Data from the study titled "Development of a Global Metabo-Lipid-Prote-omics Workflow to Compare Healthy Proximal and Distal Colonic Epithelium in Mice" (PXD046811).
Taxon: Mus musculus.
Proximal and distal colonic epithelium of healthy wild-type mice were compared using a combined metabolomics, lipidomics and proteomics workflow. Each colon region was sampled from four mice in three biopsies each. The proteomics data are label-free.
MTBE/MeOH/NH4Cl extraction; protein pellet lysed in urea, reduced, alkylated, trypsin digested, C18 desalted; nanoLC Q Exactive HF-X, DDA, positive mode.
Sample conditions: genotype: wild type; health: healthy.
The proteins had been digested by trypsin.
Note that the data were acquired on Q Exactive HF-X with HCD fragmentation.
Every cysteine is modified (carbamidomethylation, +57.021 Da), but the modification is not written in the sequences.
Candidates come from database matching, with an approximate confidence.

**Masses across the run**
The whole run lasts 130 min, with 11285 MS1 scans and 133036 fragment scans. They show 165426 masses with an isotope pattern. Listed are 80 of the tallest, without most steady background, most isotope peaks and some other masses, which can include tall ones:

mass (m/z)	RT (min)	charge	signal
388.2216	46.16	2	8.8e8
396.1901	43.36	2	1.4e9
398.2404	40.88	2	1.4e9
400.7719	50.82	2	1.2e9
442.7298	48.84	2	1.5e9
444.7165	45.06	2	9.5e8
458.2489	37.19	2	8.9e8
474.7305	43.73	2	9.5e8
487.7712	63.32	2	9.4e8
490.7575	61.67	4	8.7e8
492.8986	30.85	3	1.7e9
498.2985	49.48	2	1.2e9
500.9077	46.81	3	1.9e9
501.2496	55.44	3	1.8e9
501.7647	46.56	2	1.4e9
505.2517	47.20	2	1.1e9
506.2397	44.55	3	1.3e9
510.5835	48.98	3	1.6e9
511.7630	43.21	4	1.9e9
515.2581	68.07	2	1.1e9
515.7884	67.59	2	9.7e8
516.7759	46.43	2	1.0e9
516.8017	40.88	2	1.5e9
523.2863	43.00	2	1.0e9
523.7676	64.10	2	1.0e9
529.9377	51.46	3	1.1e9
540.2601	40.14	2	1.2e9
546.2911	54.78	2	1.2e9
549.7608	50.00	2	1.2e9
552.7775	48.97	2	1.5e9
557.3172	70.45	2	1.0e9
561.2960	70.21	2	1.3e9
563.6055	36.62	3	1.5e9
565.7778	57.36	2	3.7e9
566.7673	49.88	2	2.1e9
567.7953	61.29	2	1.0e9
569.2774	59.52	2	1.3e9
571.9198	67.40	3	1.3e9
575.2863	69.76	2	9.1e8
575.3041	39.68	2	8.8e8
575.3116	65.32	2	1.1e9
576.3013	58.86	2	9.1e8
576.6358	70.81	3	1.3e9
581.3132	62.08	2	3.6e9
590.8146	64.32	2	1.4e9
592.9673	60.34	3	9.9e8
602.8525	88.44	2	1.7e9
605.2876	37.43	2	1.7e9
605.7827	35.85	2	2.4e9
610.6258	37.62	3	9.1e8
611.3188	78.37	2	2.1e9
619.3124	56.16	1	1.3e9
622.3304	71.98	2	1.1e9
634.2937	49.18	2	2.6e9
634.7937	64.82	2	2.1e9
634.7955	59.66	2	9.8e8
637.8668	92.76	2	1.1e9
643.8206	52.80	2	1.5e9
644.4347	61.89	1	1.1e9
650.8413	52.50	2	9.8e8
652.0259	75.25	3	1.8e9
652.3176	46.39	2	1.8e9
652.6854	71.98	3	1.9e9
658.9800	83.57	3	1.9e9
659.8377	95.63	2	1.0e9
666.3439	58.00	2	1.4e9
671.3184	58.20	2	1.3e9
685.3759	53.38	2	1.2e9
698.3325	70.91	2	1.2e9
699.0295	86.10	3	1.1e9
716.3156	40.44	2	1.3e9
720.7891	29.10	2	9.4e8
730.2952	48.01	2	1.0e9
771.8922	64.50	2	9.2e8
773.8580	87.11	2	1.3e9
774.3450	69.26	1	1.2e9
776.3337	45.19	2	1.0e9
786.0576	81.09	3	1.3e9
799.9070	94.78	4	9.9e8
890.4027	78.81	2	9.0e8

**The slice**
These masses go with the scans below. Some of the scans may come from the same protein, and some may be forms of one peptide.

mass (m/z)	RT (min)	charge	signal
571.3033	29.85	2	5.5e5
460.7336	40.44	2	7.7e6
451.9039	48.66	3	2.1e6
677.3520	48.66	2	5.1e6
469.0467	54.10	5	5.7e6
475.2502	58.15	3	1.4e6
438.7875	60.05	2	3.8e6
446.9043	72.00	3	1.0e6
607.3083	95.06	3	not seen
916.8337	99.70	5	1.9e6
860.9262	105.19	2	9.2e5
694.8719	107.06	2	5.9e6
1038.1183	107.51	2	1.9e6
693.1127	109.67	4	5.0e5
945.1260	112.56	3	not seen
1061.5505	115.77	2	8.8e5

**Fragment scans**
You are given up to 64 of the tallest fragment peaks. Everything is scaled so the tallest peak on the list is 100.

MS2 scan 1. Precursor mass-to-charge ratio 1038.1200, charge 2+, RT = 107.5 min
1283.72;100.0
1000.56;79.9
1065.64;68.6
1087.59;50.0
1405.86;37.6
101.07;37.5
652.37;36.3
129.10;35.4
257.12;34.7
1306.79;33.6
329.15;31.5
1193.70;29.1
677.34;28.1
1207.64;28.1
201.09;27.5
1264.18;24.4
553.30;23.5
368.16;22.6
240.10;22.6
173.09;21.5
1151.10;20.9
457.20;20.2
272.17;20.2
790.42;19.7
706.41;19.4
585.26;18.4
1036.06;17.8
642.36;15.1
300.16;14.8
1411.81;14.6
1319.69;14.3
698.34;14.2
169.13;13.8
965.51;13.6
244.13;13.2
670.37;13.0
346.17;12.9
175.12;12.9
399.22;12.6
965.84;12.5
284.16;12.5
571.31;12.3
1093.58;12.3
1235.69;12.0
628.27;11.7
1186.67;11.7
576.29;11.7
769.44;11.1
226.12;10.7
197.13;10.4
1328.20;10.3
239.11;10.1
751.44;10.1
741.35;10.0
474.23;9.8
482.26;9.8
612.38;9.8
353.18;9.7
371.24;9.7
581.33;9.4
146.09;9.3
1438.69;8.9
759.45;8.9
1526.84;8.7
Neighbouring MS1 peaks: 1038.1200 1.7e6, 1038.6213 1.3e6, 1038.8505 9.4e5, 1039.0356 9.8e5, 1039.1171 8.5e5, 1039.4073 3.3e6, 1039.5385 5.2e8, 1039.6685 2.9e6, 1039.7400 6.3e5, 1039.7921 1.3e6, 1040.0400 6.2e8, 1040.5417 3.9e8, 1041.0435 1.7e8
Explained peaks: 1065.64 y10, 1405.86 y13, 101.07 imm Q, 652.37 b7-H2O, 1306.79 y12, 1193.70 y11, 553.30 b6-H2O, 272.17 y2, 300.16 b3, 670.37 b7, 175.12 y1, 399.22 b4, 571.31 b6, 769.44 b8, 751.44 b8-H2O, 371.24 y3
Putative peptide: AVEVATVVIQPTALQLAVPR
How sure: secure
Close rivals: -
Source protein: Prostaglandin F2 receptor negative regulator (Ptgfrn, Q9WV91)

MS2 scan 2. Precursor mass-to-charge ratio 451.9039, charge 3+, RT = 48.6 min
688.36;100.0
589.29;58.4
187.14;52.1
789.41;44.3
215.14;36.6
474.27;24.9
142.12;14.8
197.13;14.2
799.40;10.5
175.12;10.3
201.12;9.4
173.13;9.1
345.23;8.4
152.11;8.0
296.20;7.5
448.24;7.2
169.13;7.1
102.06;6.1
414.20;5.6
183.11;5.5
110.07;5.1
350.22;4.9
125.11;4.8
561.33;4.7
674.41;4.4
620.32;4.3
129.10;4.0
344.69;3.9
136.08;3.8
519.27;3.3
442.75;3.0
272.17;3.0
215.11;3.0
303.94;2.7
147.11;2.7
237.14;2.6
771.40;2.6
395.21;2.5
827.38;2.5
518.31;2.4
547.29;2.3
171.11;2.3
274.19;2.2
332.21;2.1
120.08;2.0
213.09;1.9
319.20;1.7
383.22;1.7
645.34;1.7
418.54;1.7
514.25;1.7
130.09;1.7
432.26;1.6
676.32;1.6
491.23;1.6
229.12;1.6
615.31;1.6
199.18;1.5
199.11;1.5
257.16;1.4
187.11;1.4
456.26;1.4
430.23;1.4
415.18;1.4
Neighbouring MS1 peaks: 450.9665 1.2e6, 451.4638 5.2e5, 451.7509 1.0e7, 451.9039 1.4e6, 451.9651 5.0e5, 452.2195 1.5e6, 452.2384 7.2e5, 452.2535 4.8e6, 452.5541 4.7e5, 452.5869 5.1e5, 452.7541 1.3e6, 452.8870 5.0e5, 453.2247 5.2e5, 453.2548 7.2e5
Explained peaks: 175.12 y1, 448.24 y3, 102.06 imm E, 110.07 imm H, 350.22 b3, 620.32 y5, 519.27 y4, 237.14 b2, 518.31 b5, 332.21 b3-H2O
Putative peptide: HVLPASETACLR
How sure: probable
Close rivals: -
Source protein: Protein canopy homolog 4 (Cnpy4, Q8BQ47)

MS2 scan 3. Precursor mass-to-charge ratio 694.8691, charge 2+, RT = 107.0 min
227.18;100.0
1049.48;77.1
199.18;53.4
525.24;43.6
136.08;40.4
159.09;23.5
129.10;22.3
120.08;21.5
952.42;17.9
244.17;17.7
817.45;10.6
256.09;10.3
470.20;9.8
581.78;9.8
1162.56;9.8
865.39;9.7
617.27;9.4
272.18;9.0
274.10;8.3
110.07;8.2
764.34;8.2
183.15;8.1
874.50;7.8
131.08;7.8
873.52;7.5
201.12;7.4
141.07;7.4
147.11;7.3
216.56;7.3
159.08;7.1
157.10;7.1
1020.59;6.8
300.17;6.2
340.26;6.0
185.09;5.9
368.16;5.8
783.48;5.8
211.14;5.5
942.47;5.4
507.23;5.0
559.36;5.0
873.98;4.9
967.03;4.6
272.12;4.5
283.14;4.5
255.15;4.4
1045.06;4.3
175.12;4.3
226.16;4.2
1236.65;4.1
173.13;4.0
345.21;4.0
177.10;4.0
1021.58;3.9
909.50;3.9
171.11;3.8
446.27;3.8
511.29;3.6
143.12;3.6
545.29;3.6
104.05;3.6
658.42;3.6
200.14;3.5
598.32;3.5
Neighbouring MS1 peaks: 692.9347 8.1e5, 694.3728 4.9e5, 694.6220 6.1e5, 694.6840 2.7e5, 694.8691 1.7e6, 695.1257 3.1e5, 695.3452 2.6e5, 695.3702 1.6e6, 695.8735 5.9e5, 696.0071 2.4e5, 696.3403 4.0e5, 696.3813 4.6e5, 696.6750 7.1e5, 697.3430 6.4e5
Explained peaks: 227.18 b2, 1049.48 y8, 199.18 a2, 525.24 y8 2+, 136.08 imm Y, 129.10 y1-H2O, 120.08 imm F, 952.42 y7, 470.20 y3, 581.78 y9 2+, 1162.56 y9, 865.39 y6, 617.27 y4, 764.34 y5, 183.15 int. LP-CO, 147.11 y1, 157.10 int. PS-CO, 340.26 b3, 185.09 int. PS, 211.14 int. LP
Putative peptide: LLLPSTFFCYK
How sure: secure
Close rivals: -
Source protein: E3 SUMO-protein ligase RanBP2 (Ranbp2, Q9ERU9)

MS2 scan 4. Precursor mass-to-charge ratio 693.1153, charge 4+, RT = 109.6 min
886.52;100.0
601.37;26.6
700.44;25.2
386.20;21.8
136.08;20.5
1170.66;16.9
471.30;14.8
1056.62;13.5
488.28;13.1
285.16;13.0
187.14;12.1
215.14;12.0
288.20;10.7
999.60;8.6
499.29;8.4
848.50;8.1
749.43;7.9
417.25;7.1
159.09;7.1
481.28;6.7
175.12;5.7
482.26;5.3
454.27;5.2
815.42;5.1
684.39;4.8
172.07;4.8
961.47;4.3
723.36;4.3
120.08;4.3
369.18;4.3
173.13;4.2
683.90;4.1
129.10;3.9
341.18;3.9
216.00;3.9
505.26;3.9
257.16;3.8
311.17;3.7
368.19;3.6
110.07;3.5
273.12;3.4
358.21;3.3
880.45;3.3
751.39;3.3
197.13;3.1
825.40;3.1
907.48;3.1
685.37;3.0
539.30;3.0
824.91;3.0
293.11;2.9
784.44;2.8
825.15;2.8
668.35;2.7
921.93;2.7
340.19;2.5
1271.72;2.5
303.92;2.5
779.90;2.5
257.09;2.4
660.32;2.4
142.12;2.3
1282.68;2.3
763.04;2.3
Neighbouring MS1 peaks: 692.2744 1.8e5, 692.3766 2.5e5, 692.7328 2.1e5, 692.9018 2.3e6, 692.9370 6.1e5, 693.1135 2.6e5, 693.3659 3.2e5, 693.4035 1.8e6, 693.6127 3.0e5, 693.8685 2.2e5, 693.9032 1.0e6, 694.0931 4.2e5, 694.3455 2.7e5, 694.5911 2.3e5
Explained peaks: 136.08 imm Y, 848.50 b8, 749.43 b7, 159.09 imm W, 175.12 y1, 815.42 y15 2+, 961.47 y17 2+, 723.36 y13 2+, 120.08 imm F, 505.26 y5, 110.07 imm H, 751.39 y7, 907.48 y9, 539.30 b5, 779.90 y14 2+
Putative peptide: RPEGVPLVYEALSWQHGVFVGAAMR
How sure: probable
Close rivals: -
Source protein: Phosphoenolpyruvate carboxykinase, cytosolic [GTP] (Pck1, Q9Z2V4)
Looks chimeric with: LTNGIWVLAELR/2 at m/z 692.90, with 215.14 b2, 288.20 y2, 386.20 b4, 417.25 y3, 488.28 y4, 499.29 b5, 601.37 y5, 685.37 b6, 700.44 y6, 886.52 y7, 999.60 y8, 1056.62 y9, 1170.66 y10

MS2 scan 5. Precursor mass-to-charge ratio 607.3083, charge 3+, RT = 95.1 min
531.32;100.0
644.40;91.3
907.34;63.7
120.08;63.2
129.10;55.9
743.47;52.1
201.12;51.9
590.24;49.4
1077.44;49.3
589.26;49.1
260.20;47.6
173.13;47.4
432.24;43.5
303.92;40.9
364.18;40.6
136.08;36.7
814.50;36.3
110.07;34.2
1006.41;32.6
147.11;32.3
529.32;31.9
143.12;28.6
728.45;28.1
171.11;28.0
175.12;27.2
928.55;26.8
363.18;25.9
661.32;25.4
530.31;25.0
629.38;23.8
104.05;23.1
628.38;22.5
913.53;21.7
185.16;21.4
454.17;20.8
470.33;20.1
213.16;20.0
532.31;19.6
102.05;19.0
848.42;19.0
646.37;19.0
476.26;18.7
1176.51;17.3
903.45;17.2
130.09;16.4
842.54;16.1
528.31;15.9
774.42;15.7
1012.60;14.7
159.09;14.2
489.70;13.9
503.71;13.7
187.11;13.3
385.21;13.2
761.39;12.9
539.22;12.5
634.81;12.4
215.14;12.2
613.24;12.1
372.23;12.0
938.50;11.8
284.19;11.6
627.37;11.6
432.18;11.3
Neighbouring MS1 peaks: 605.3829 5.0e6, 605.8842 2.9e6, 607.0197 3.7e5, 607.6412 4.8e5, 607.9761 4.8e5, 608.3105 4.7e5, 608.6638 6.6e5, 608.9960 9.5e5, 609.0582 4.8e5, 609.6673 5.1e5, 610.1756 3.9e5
Explained peaks: 531.32 y5, 644.40 y6, 907.34 b7, 129.10 y1-H2O, 743.47 y7, 1077.44 b9, 260.20 y2, 432.24 y4, 136.08 imm Y, 814.50 y8, 110.07 imm H, 1006.41 b8, 147.11 y1, 143.12 int. VA-CO, 171.11 int. VA, 104.05 imm M, 185.16 int. VL-CO, 454.17 b7 2+, 213.16 int. VL, 1176.51 b10, 130.09 y1-NH3, 503.71 b8 2+, 385.21 int. DVAV, 539.22 b9 2+, 372.23 y7 2+, 284.19 int. AVL, 627.37 y6-NH3, 432.18 b3
Putative peptide: MYHQTMDVAVLVGDLK
How sure: secure
Close rivals: -
Source protein: Harmonin (Ush1c, Q9ES64)

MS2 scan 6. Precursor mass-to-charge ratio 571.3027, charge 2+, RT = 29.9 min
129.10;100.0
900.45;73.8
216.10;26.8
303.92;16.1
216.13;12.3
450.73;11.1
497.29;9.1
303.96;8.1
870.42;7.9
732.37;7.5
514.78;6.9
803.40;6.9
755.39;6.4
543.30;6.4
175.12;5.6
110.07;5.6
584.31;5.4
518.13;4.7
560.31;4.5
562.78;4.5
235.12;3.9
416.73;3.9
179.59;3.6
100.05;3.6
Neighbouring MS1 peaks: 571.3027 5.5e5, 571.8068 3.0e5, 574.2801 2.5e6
Explained peaks: 900.45 y10, 450.73 y10 2+, 732.37 y8, 514.78 y11 2+, 803.40 y9, 175.12 y1, 560.31 y6, 562.78 precursor-NH3 2+
Putative peptide: (ac)-AKPAGDAAVGSR
How sure: secure
Close rivals: -
Source protein: tRNA endonuclease ANKZF1 (Ankzf1, Q80UU1)

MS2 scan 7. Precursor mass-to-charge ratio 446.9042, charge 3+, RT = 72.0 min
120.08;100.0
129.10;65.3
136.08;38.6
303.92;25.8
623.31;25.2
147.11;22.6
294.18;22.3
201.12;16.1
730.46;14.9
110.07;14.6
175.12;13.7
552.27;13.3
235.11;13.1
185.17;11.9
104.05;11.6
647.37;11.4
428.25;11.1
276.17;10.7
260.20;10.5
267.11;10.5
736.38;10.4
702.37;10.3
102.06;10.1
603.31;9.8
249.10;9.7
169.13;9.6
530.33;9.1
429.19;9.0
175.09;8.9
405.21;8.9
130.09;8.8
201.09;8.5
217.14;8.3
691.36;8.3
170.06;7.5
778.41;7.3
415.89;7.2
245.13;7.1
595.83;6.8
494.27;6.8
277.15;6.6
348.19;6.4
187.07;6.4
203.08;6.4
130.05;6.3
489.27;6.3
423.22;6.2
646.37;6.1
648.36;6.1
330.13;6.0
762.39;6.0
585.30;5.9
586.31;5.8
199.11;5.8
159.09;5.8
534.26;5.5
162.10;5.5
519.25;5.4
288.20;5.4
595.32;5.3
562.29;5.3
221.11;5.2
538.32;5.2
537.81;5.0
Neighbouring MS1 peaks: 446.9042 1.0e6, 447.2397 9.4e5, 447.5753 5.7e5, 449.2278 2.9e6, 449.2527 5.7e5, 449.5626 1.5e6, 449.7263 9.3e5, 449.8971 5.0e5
Explained peaks: 120.08 imm F, 129.10 y1-H2O, 623.31 y5, 147.11 y1, 294.18 y2, 552.27 y4, 276.17 b2, 736.38 y6, 102.06 imm E, 603.31 b5, 405.21 y3-H2O, 130.09 y1-NH3, 277.15 y2-NH3, 423.22 y3, 330.13 int. AEE, 585.30 b5-H2O, 534.26 y4-H2O
Putative peptide: FKTPELAEEFK
How sure: secure
Close rivals: -
Source protein: E3 SUMO-protein ligase RanBP2 (Ranbp2, Q9ERU9)

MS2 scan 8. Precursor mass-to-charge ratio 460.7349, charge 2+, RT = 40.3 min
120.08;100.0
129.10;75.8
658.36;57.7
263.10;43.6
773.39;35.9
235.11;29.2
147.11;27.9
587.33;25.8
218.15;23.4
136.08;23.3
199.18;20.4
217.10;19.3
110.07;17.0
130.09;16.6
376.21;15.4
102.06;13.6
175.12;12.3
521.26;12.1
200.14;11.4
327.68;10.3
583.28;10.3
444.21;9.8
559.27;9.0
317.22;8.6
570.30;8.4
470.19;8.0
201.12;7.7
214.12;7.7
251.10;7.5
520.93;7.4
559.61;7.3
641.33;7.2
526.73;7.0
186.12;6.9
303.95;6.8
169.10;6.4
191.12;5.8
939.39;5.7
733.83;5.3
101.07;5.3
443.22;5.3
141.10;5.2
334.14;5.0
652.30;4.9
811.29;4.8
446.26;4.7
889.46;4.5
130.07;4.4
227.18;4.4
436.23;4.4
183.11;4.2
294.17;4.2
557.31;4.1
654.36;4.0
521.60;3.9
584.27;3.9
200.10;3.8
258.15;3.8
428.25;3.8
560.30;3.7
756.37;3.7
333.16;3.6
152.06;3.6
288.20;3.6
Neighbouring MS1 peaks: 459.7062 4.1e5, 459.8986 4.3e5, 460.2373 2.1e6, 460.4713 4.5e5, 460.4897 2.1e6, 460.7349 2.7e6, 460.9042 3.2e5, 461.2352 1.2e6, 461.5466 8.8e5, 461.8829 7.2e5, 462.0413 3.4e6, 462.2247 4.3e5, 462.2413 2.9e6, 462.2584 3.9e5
Explained peaks: 120.08 imm F, 658.36 y6, 263.10 b2, 773.39 y7, 235.11 a2, 587.33 y5, 175.12 y1, 570.30 y5-NH3, 101.07 imm Q, 334.14 b3, 294.17 y5 2+, 200.10 int. AQ, 756.37 y7-NH3, 288.20 y2
Putative peptide: FDAQGNLR
How sure: secure
Close rivals: -
Source protein: Phosphoenolpyruvate carboxykinase, cytosolic [GTP] (Pck1, Q9Z2V4)

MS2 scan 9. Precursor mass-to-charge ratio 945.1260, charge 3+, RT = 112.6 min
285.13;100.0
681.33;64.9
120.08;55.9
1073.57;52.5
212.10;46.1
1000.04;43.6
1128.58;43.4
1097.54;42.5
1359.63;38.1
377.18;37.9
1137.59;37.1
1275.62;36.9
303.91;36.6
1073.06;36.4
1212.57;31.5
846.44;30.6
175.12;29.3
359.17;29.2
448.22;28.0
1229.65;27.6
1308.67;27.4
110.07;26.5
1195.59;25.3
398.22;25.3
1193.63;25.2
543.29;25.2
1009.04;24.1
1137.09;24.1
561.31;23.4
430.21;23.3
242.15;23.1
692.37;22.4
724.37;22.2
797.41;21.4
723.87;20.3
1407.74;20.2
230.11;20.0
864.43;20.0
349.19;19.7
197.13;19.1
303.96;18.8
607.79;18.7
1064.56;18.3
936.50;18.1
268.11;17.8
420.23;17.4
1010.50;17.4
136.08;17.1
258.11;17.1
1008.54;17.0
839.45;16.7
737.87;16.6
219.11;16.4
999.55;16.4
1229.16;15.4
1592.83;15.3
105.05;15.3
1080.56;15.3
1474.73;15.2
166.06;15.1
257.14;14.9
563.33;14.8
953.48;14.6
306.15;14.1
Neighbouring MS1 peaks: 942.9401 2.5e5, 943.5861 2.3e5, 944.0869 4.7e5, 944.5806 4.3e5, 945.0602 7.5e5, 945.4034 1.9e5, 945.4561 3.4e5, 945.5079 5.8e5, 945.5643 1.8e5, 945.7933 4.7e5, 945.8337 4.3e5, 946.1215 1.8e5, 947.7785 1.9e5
Explained peaks: 285.13 b2, 681.33 b12 2+, 120.08 imm F, 1097.54 y9, 1359.63 y11, 1212.57 y10, 846.44 b7-H2O, 175.12 y1, 110.07 imm H, 398.22 b3, 692.37 y5, 864.43 b7, 420.23 y6 2+, 1010.50 y8, 839.45 y6, 737.87 b13 2+, 1474.73 b13, 257.14 a2, 563.33 y4, 953.48 y7
Putative peptide: FHLDLTHPVEDGIFDSGNFEQFLR
How sure: secure
Close rivals: -
Source protein: Ribosomal protein eL22-like 1 (Rpl22l1, Q9D7S7)
Looks chimeric with: ASAFALQEQPVVNAVIDDATKEVVYR/3 at m/z 945.16, with 230.11 b3, 377.18 b4, 448.22 b5, 561.31 b6, 1195.59 y10, 1308.67 y11, 1407.74 y12, 1592.83 y14

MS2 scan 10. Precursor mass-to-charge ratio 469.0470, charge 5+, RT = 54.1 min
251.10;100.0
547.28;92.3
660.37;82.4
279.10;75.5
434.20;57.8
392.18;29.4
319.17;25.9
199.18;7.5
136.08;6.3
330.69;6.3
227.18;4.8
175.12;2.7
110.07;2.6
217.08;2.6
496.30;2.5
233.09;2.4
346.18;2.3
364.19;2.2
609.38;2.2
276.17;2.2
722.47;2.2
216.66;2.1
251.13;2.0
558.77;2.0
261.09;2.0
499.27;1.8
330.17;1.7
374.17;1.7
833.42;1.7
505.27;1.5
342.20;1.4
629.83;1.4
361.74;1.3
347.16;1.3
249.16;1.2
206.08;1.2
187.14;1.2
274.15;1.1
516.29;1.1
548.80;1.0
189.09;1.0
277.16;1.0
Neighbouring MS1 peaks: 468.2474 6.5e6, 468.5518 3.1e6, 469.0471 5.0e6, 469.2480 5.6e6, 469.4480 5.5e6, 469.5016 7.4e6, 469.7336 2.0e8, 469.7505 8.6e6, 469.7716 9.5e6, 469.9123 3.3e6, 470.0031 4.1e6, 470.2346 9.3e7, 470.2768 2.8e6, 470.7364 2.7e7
Explained peaks: 175.12 y1, 110.07 imm H, 276.17 y2, 499.27 y9 2+, 374.17 y3-NH3
Putative peptide: LDRDSLVHSSPHVALSHVDTR
How sure: uncertain
Close rivals: -
Source protein: Prostaglandin F2 receptor negative regulator (Ptgfrn, Q9WV91), if the peptide is right
Looks chimeric with: DYLIDGSR/2 at m/z 469.73, with 279.10 b2, 319.17 y3, 392.18 b3, 434.20 y4, 505.27 b4, 547.28 y5, 660.37 y6

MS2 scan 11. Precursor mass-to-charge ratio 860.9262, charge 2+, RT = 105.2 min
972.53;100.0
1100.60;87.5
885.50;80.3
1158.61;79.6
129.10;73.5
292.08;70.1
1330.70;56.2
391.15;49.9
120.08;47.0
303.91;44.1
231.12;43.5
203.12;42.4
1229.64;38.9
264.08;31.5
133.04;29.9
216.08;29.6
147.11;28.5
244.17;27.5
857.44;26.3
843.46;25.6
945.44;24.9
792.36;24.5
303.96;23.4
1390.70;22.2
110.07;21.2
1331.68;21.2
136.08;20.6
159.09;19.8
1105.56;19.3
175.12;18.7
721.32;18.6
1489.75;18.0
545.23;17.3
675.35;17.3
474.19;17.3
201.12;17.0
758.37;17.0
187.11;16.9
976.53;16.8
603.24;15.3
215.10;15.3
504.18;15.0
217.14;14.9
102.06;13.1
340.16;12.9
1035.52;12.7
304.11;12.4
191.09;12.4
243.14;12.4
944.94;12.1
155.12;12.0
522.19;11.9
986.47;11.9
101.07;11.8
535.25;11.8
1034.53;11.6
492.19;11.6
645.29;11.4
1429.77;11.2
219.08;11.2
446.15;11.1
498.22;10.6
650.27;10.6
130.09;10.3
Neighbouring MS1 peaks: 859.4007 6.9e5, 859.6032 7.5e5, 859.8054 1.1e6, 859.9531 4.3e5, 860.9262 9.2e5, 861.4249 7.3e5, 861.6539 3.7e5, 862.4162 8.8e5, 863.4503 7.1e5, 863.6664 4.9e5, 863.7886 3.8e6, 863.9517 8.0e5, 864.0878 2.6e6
Explained peaks: 972.53 y9, 885.50 y8, 1158.61 y10, 292.08 b2, 1330.70 y12, 391.15 b3, 1229.64 y11, 264.08 a2, 133.04 a1, 159.09 imm W, 175.12 y1, 545.23 b5-H2O, 675.35 y6, 474.19 b4-H2O, 492.19 b4, 1429.77 y13
Putative peptide: CMVTAWSPIGGSLWR
How sure: probable
Close rivals: -
Source protein: Prostaglandin F2 receptor negative regulator (Ptgfrn, Q9WV91)

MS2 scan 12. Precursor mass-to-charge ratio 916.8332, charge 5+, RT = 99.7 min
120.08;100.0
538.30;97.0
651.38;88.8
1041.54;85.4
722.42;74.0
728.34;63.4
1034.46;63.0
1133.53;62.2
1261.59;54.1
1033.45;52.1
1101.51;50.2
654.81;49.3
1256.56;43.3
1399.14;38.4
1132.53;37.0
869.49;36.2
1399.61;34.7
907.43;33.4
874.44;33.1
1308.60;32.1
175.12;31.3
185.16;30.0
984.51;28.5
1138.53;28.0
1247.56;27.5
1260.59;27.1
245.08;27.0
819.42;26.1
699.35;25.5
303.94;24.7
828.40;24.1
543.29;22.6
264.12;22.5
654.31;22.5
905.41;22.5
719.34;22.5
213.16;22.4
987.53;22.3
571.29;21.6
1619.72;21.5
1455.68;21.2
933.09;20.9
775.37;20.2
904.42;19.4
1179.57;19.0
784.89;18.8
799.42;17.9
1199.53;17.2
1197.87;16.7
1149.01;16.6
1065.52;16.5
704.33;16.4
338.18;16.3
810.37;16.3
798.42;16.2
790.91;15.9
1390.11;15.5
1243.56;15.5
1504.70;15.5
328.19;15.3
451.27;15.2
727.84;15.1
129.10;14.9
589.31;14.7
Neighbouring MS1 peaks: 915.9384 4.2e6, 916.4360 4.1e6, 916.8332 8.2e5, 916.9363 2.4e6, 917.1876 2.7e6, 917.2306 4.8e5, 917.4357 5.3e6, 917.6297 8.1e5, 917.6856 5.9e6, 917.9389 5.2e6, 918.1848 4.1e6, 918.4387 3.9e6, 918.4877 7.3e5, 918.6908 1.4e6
Explained peaks: 120.08 imm F, 1101.51 y28 3+, 874.44 b8, 175.12 y1, 543.29 b5-H2O, 987.53 b9, 338.18 b6 2+, 790.91 y14 2+
Putative peptide: KFVEGNAQLCQPEYIHICDGSEEEYGQLLAHMQEEGVIR via the M+3 peak
How sure: outside chance
Close rivals: -
Source protein: Phosphoenolpyruvate carboxykinase, cytosolic [GTP] (Pck1, Q9Z2V4), if the peptide is right

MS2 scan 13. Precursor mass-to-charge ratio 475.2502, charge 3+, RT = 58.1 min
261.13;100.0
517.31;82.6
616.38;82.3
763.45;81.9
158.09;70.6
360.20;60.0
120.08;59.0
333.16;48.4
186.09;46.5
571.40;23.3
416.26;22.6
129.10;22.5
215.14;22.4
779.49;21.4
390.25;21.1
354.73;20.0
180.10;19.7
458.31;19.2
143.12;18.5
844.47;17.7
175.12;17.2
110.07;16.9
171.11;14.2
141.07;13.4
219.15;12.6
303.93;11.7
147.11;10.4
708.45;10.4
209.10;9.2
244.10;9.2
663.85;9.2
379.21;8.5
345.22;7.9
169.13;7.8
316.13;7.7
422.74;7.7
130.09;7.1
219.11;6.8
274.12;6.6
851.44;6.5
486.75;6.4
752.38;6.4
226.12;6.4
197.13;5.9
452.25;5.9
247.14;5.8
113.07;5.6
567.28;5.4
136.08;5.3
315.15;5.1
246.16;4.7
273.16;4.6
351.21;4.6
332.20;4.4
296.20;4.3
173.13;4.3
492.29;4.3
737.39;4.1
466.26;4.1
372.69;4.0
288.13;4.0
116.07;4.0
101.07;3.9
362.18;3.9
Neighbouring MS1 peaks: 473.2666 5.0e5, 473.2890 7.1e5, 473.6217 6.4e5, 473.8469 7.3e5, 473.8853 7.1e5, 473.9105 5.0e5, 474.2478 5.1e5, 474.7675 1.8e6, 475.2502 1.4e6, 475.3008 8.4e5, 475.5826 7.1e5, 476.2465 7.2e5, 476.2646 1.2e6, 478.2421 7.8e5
Explained peaks: 360.20 y7-H2O 2+, 120.08 imm F, 129.10 y1-H2O, 110.07 imm H, 147.11 y1, 663.85 y12 2+, 130.09 y1-NH3, 851.44 y8, 486.75 b9 2+, 452.25 y4, 567.28 y5, 737.39 y7, 372.69 b7 2+, 101.07 imm Q
Putative peptide: PPQLHNGLDFSAK
How sure: secure
Close rivals: -
Source protein: Phosphoenolpyruvate carboxykinase, cytosolic [GTP] (Pck1, Q9Z2V4)
Looks chimeric with: AVAHILGIR/2 at m/z 475.30, with 171.11 b2, 175.12 y1, 345.22 y3, 379.21 b4, 458.31 y4, 492.29 b5, 571.40 y5, 708.45 y6, 779.49 y7

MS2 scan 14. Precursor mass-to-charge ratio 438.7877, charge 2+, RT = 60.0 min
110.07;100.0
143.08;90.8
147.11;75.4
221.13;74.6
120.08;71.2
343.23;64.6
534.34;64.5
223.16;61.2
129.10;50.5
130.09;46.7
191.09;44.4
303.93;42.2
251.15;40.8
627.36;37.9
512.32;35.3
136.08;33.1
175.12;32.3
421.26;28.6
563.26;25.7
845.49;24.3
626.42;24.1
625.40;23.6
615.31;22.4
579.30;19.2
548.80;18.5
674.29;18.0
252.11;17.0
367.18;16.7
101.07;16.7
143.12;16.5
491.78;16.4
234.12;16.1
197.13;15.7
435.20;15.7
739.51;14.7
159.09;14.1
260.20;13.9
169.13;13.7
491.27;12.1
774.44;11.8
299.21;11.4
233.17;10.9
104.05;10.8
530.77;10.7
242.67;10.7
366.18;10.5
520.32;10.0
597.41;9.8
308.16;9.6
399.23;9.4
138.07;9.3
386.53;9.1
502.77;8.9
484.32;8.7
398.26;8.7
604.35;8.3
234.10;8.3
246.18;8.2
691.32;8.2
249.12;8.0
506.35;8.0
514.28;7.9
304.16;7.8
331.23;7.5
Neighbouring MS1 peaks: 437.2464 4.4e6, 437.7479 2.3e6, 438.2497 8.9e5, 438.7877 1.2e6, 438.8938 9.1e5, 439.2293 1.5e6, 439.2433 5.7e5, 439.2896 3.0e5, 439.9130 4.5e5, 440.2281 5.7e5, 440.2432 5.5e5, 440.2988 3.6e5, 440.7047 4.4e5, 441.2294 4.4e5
Explained peaks: 110.07 imm H, 147.11 y1, 343.23 y3, 534.34 b5, 223.16 a2, 129.10 y1-H2O, 130.09 y1-NH3, 251.15 b2, 421.26 b4, 739.51 y7, 246.18 y2, 506.35 a5
Putative peptide: HIGLIPVK
How sure: secure
Close rivals: -
Source protein: Harmonin (Ush1c, Q9ES64)
Looks chimeric with: IRELLQQMER/3 at m/z 439.24, with 175.12 y1, 304.16 y2, 399.23 b3, 435.20 y3, 512.32 b4, 563.26 y4, 625.40 b5, 691.32 y5

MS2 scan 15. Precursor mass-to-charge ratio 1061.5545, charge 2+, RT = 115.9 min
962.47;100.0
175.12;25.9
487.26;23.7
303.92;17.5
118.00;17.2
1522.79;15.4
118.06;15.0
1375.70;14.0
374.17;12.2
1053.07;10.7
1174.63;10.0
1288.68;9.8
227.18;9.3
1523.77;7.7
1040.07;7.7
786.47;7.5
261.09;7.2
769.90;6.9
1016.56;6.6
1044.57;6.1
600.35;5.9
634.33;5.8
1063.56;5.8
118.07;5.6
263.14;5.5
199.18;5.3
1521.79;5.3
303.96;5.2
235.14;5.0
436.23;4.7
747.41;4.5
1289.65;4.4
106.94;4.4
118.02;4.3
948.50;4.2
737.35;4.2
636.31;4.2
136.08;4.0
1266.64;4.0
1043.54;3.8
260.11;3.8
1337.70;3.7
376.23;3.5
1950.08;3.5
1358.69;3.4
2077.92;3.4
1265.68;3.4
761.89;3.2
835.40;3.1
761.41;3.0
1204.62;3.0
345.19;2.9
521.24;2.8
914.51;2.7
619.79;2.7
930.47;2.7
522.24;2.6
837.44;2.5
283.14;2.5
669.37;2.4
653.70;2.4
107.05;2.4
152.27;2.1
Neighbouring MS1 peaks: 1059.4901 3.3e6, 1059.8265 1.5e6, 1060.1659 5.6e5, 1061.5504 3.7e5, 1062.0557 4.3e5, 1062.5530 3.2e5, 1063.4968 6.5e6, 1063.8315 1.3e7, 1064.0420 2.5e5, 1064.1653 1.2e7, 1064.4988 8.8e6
Explained peaks: 962.47 y8, 175.12 y1, 487.26 b4, 1522.79 y13, 1375.70 y12, 374.17 int. IME, 1174.63 y10, 1288.68 y11, 227.18 b2, 261.09 int. ME, 600.35 b5, 199.18 a2, 436.23 y3, 747.41 b6, 948.50 b8, 737.35 y6, 636.31 y5, 1043.54 y9-H2O, 1358.69 y12-NH3, 761.89 y13 2+, 521.24 int. MELF, 930.47 b8-H2O
Putative peptide: IIMELFSNIVPQTAENFR
How sure: secure
Close rivals: -
Source protein: E3 SUMO-protein ligase RanBP2 (Ranbp2, Q9ERU9)

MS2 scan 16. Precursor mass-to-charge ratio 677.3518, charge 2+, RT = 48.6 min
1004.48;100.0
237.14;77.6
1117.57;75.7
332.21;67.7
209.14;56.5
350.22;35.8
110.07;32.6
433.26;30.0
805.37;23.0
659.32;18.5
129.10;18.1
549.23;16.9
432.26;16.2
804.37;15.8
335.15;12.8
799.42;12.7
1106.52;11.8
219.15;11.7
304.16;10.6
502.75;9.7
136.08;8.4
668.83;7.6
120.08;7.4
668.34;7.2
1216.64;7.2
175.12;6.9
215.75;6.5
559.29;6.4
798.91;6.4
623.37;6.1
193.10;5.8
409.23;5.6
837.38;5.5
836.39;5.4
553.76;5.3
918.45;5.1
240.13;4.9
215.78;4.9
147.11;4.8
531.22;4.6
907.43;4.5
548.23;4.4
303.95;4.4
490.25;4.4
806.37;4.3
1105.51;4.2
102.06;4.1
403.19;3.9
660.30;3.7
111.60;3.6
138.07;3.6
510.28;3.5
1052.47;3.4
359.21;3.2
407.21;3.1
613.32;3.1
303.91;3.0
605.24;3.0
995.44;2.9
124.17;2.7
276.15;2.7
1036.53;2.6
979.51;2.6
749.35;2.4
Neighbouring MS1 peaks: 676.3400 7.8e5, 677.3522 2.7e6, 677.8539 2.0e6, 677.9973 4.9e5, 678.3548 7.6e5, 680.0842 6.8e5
Same neutral mass as scan 2, at another charge and at about the same time. Shared peaks include that scan's b2, b3 and y1.
Explained peaks: 1004.48 y9, 237.14 b2, 1117.57 y10, 332.21 b3-H2O, 209.14 a2, 350.22 b3, 110.07 imm H, 502.75 y9 2+, 668.83 precursor-NH3 2+, 668.34 precursor-H2O 2+, 1216.64 y11, 175.12 y1, 559.29 y10 2+, 836.39 y7, 907.43 y8, 102.06 imm E
Putative peptide: HVLPASETACLR
How sure: secure
Close rivals: -
Source protein: Protein canopy homolog 4 (Cnpy4, Q8BQ47)

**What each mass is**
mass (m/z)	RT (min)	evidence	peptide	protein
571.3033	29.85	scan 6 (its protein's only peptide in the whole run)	(ac)-AKPAGDAAVGSR	Ankzf1 (rests on one peptide)
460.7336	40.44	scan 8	FDAQGNLR	Pck1
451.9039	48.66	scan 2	HVLPASETACLR	Cnpy4
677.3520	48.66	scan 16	HVLPASETACLR	Cnpy4
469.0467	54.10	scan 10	LDRDSLVHSSPHVALSHVDTR (uncertain)	Ptgfrn, if the peptide is right
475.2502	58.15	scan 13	PPQLHNGLDFSAK	Pck1
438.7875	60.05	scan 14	HIGLIPVK	Ush1c
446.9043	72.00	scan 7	FKTPELAEEFK	Ranbp2
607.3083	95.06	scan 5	MYHQTMDVAVLVGDLK	Ush1c
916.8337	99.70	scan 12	KFVEGNAQLCQPEYIHICDGSEEEYGQLLAHMQEEGVIR via the M+3 peak (only a guess)	Pck1, if the peptide is right
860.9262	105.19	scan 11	CMVTAWSPIGGSLWR	Ptgfrn
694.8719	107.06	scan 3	LLLPSTFFCYK	Ranbp2
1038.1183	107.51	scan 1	AVEVATVVIQPTALQLAVPR	Ptgfrn
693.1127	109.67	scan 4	RPEGVPLVYEALSWQHGVFVGAAMR	Pck1
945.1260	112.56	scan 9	FHLDLTHPVEDGIFDSGNFEQFLR	Rpl22l1
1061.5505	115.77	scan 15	IIMELFSNIVPQTAENFR	Ranbp2

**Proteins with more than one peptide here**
- Scans 1 and 11: 2 peptides of Prostaglandin F2 receptor negative regulator (Ptgfrn, Q9WV91). These scans cover residues 266-285 and 655-669 of its 879 residues. Scan 10 may belong here too.
- Scans 3, 7 and 15: 3 peptides of E3 SUMO-protein ligase RanBP2 (Ranbp2, Q9ERU9). These scans cover residues 1963-1973, 2488-2498 and 2909-2926 of its 3053 residues.
- Scans 4, 8 and 13: 3 peptides of Phosphoenolpyruvate carboxykinase, cytosolic [GTP] (Pck1, Q9Z2V4). These scans cover residues 2-14, 317-324 and 437-461 of its 622 residues. Scan 12 may belong here too.
- Scans 5 and 14: 2 peptides of Harmonin (Ush1c, Q9ES64). These scans cover residues 32-47 and 166-173 of its 910 residues.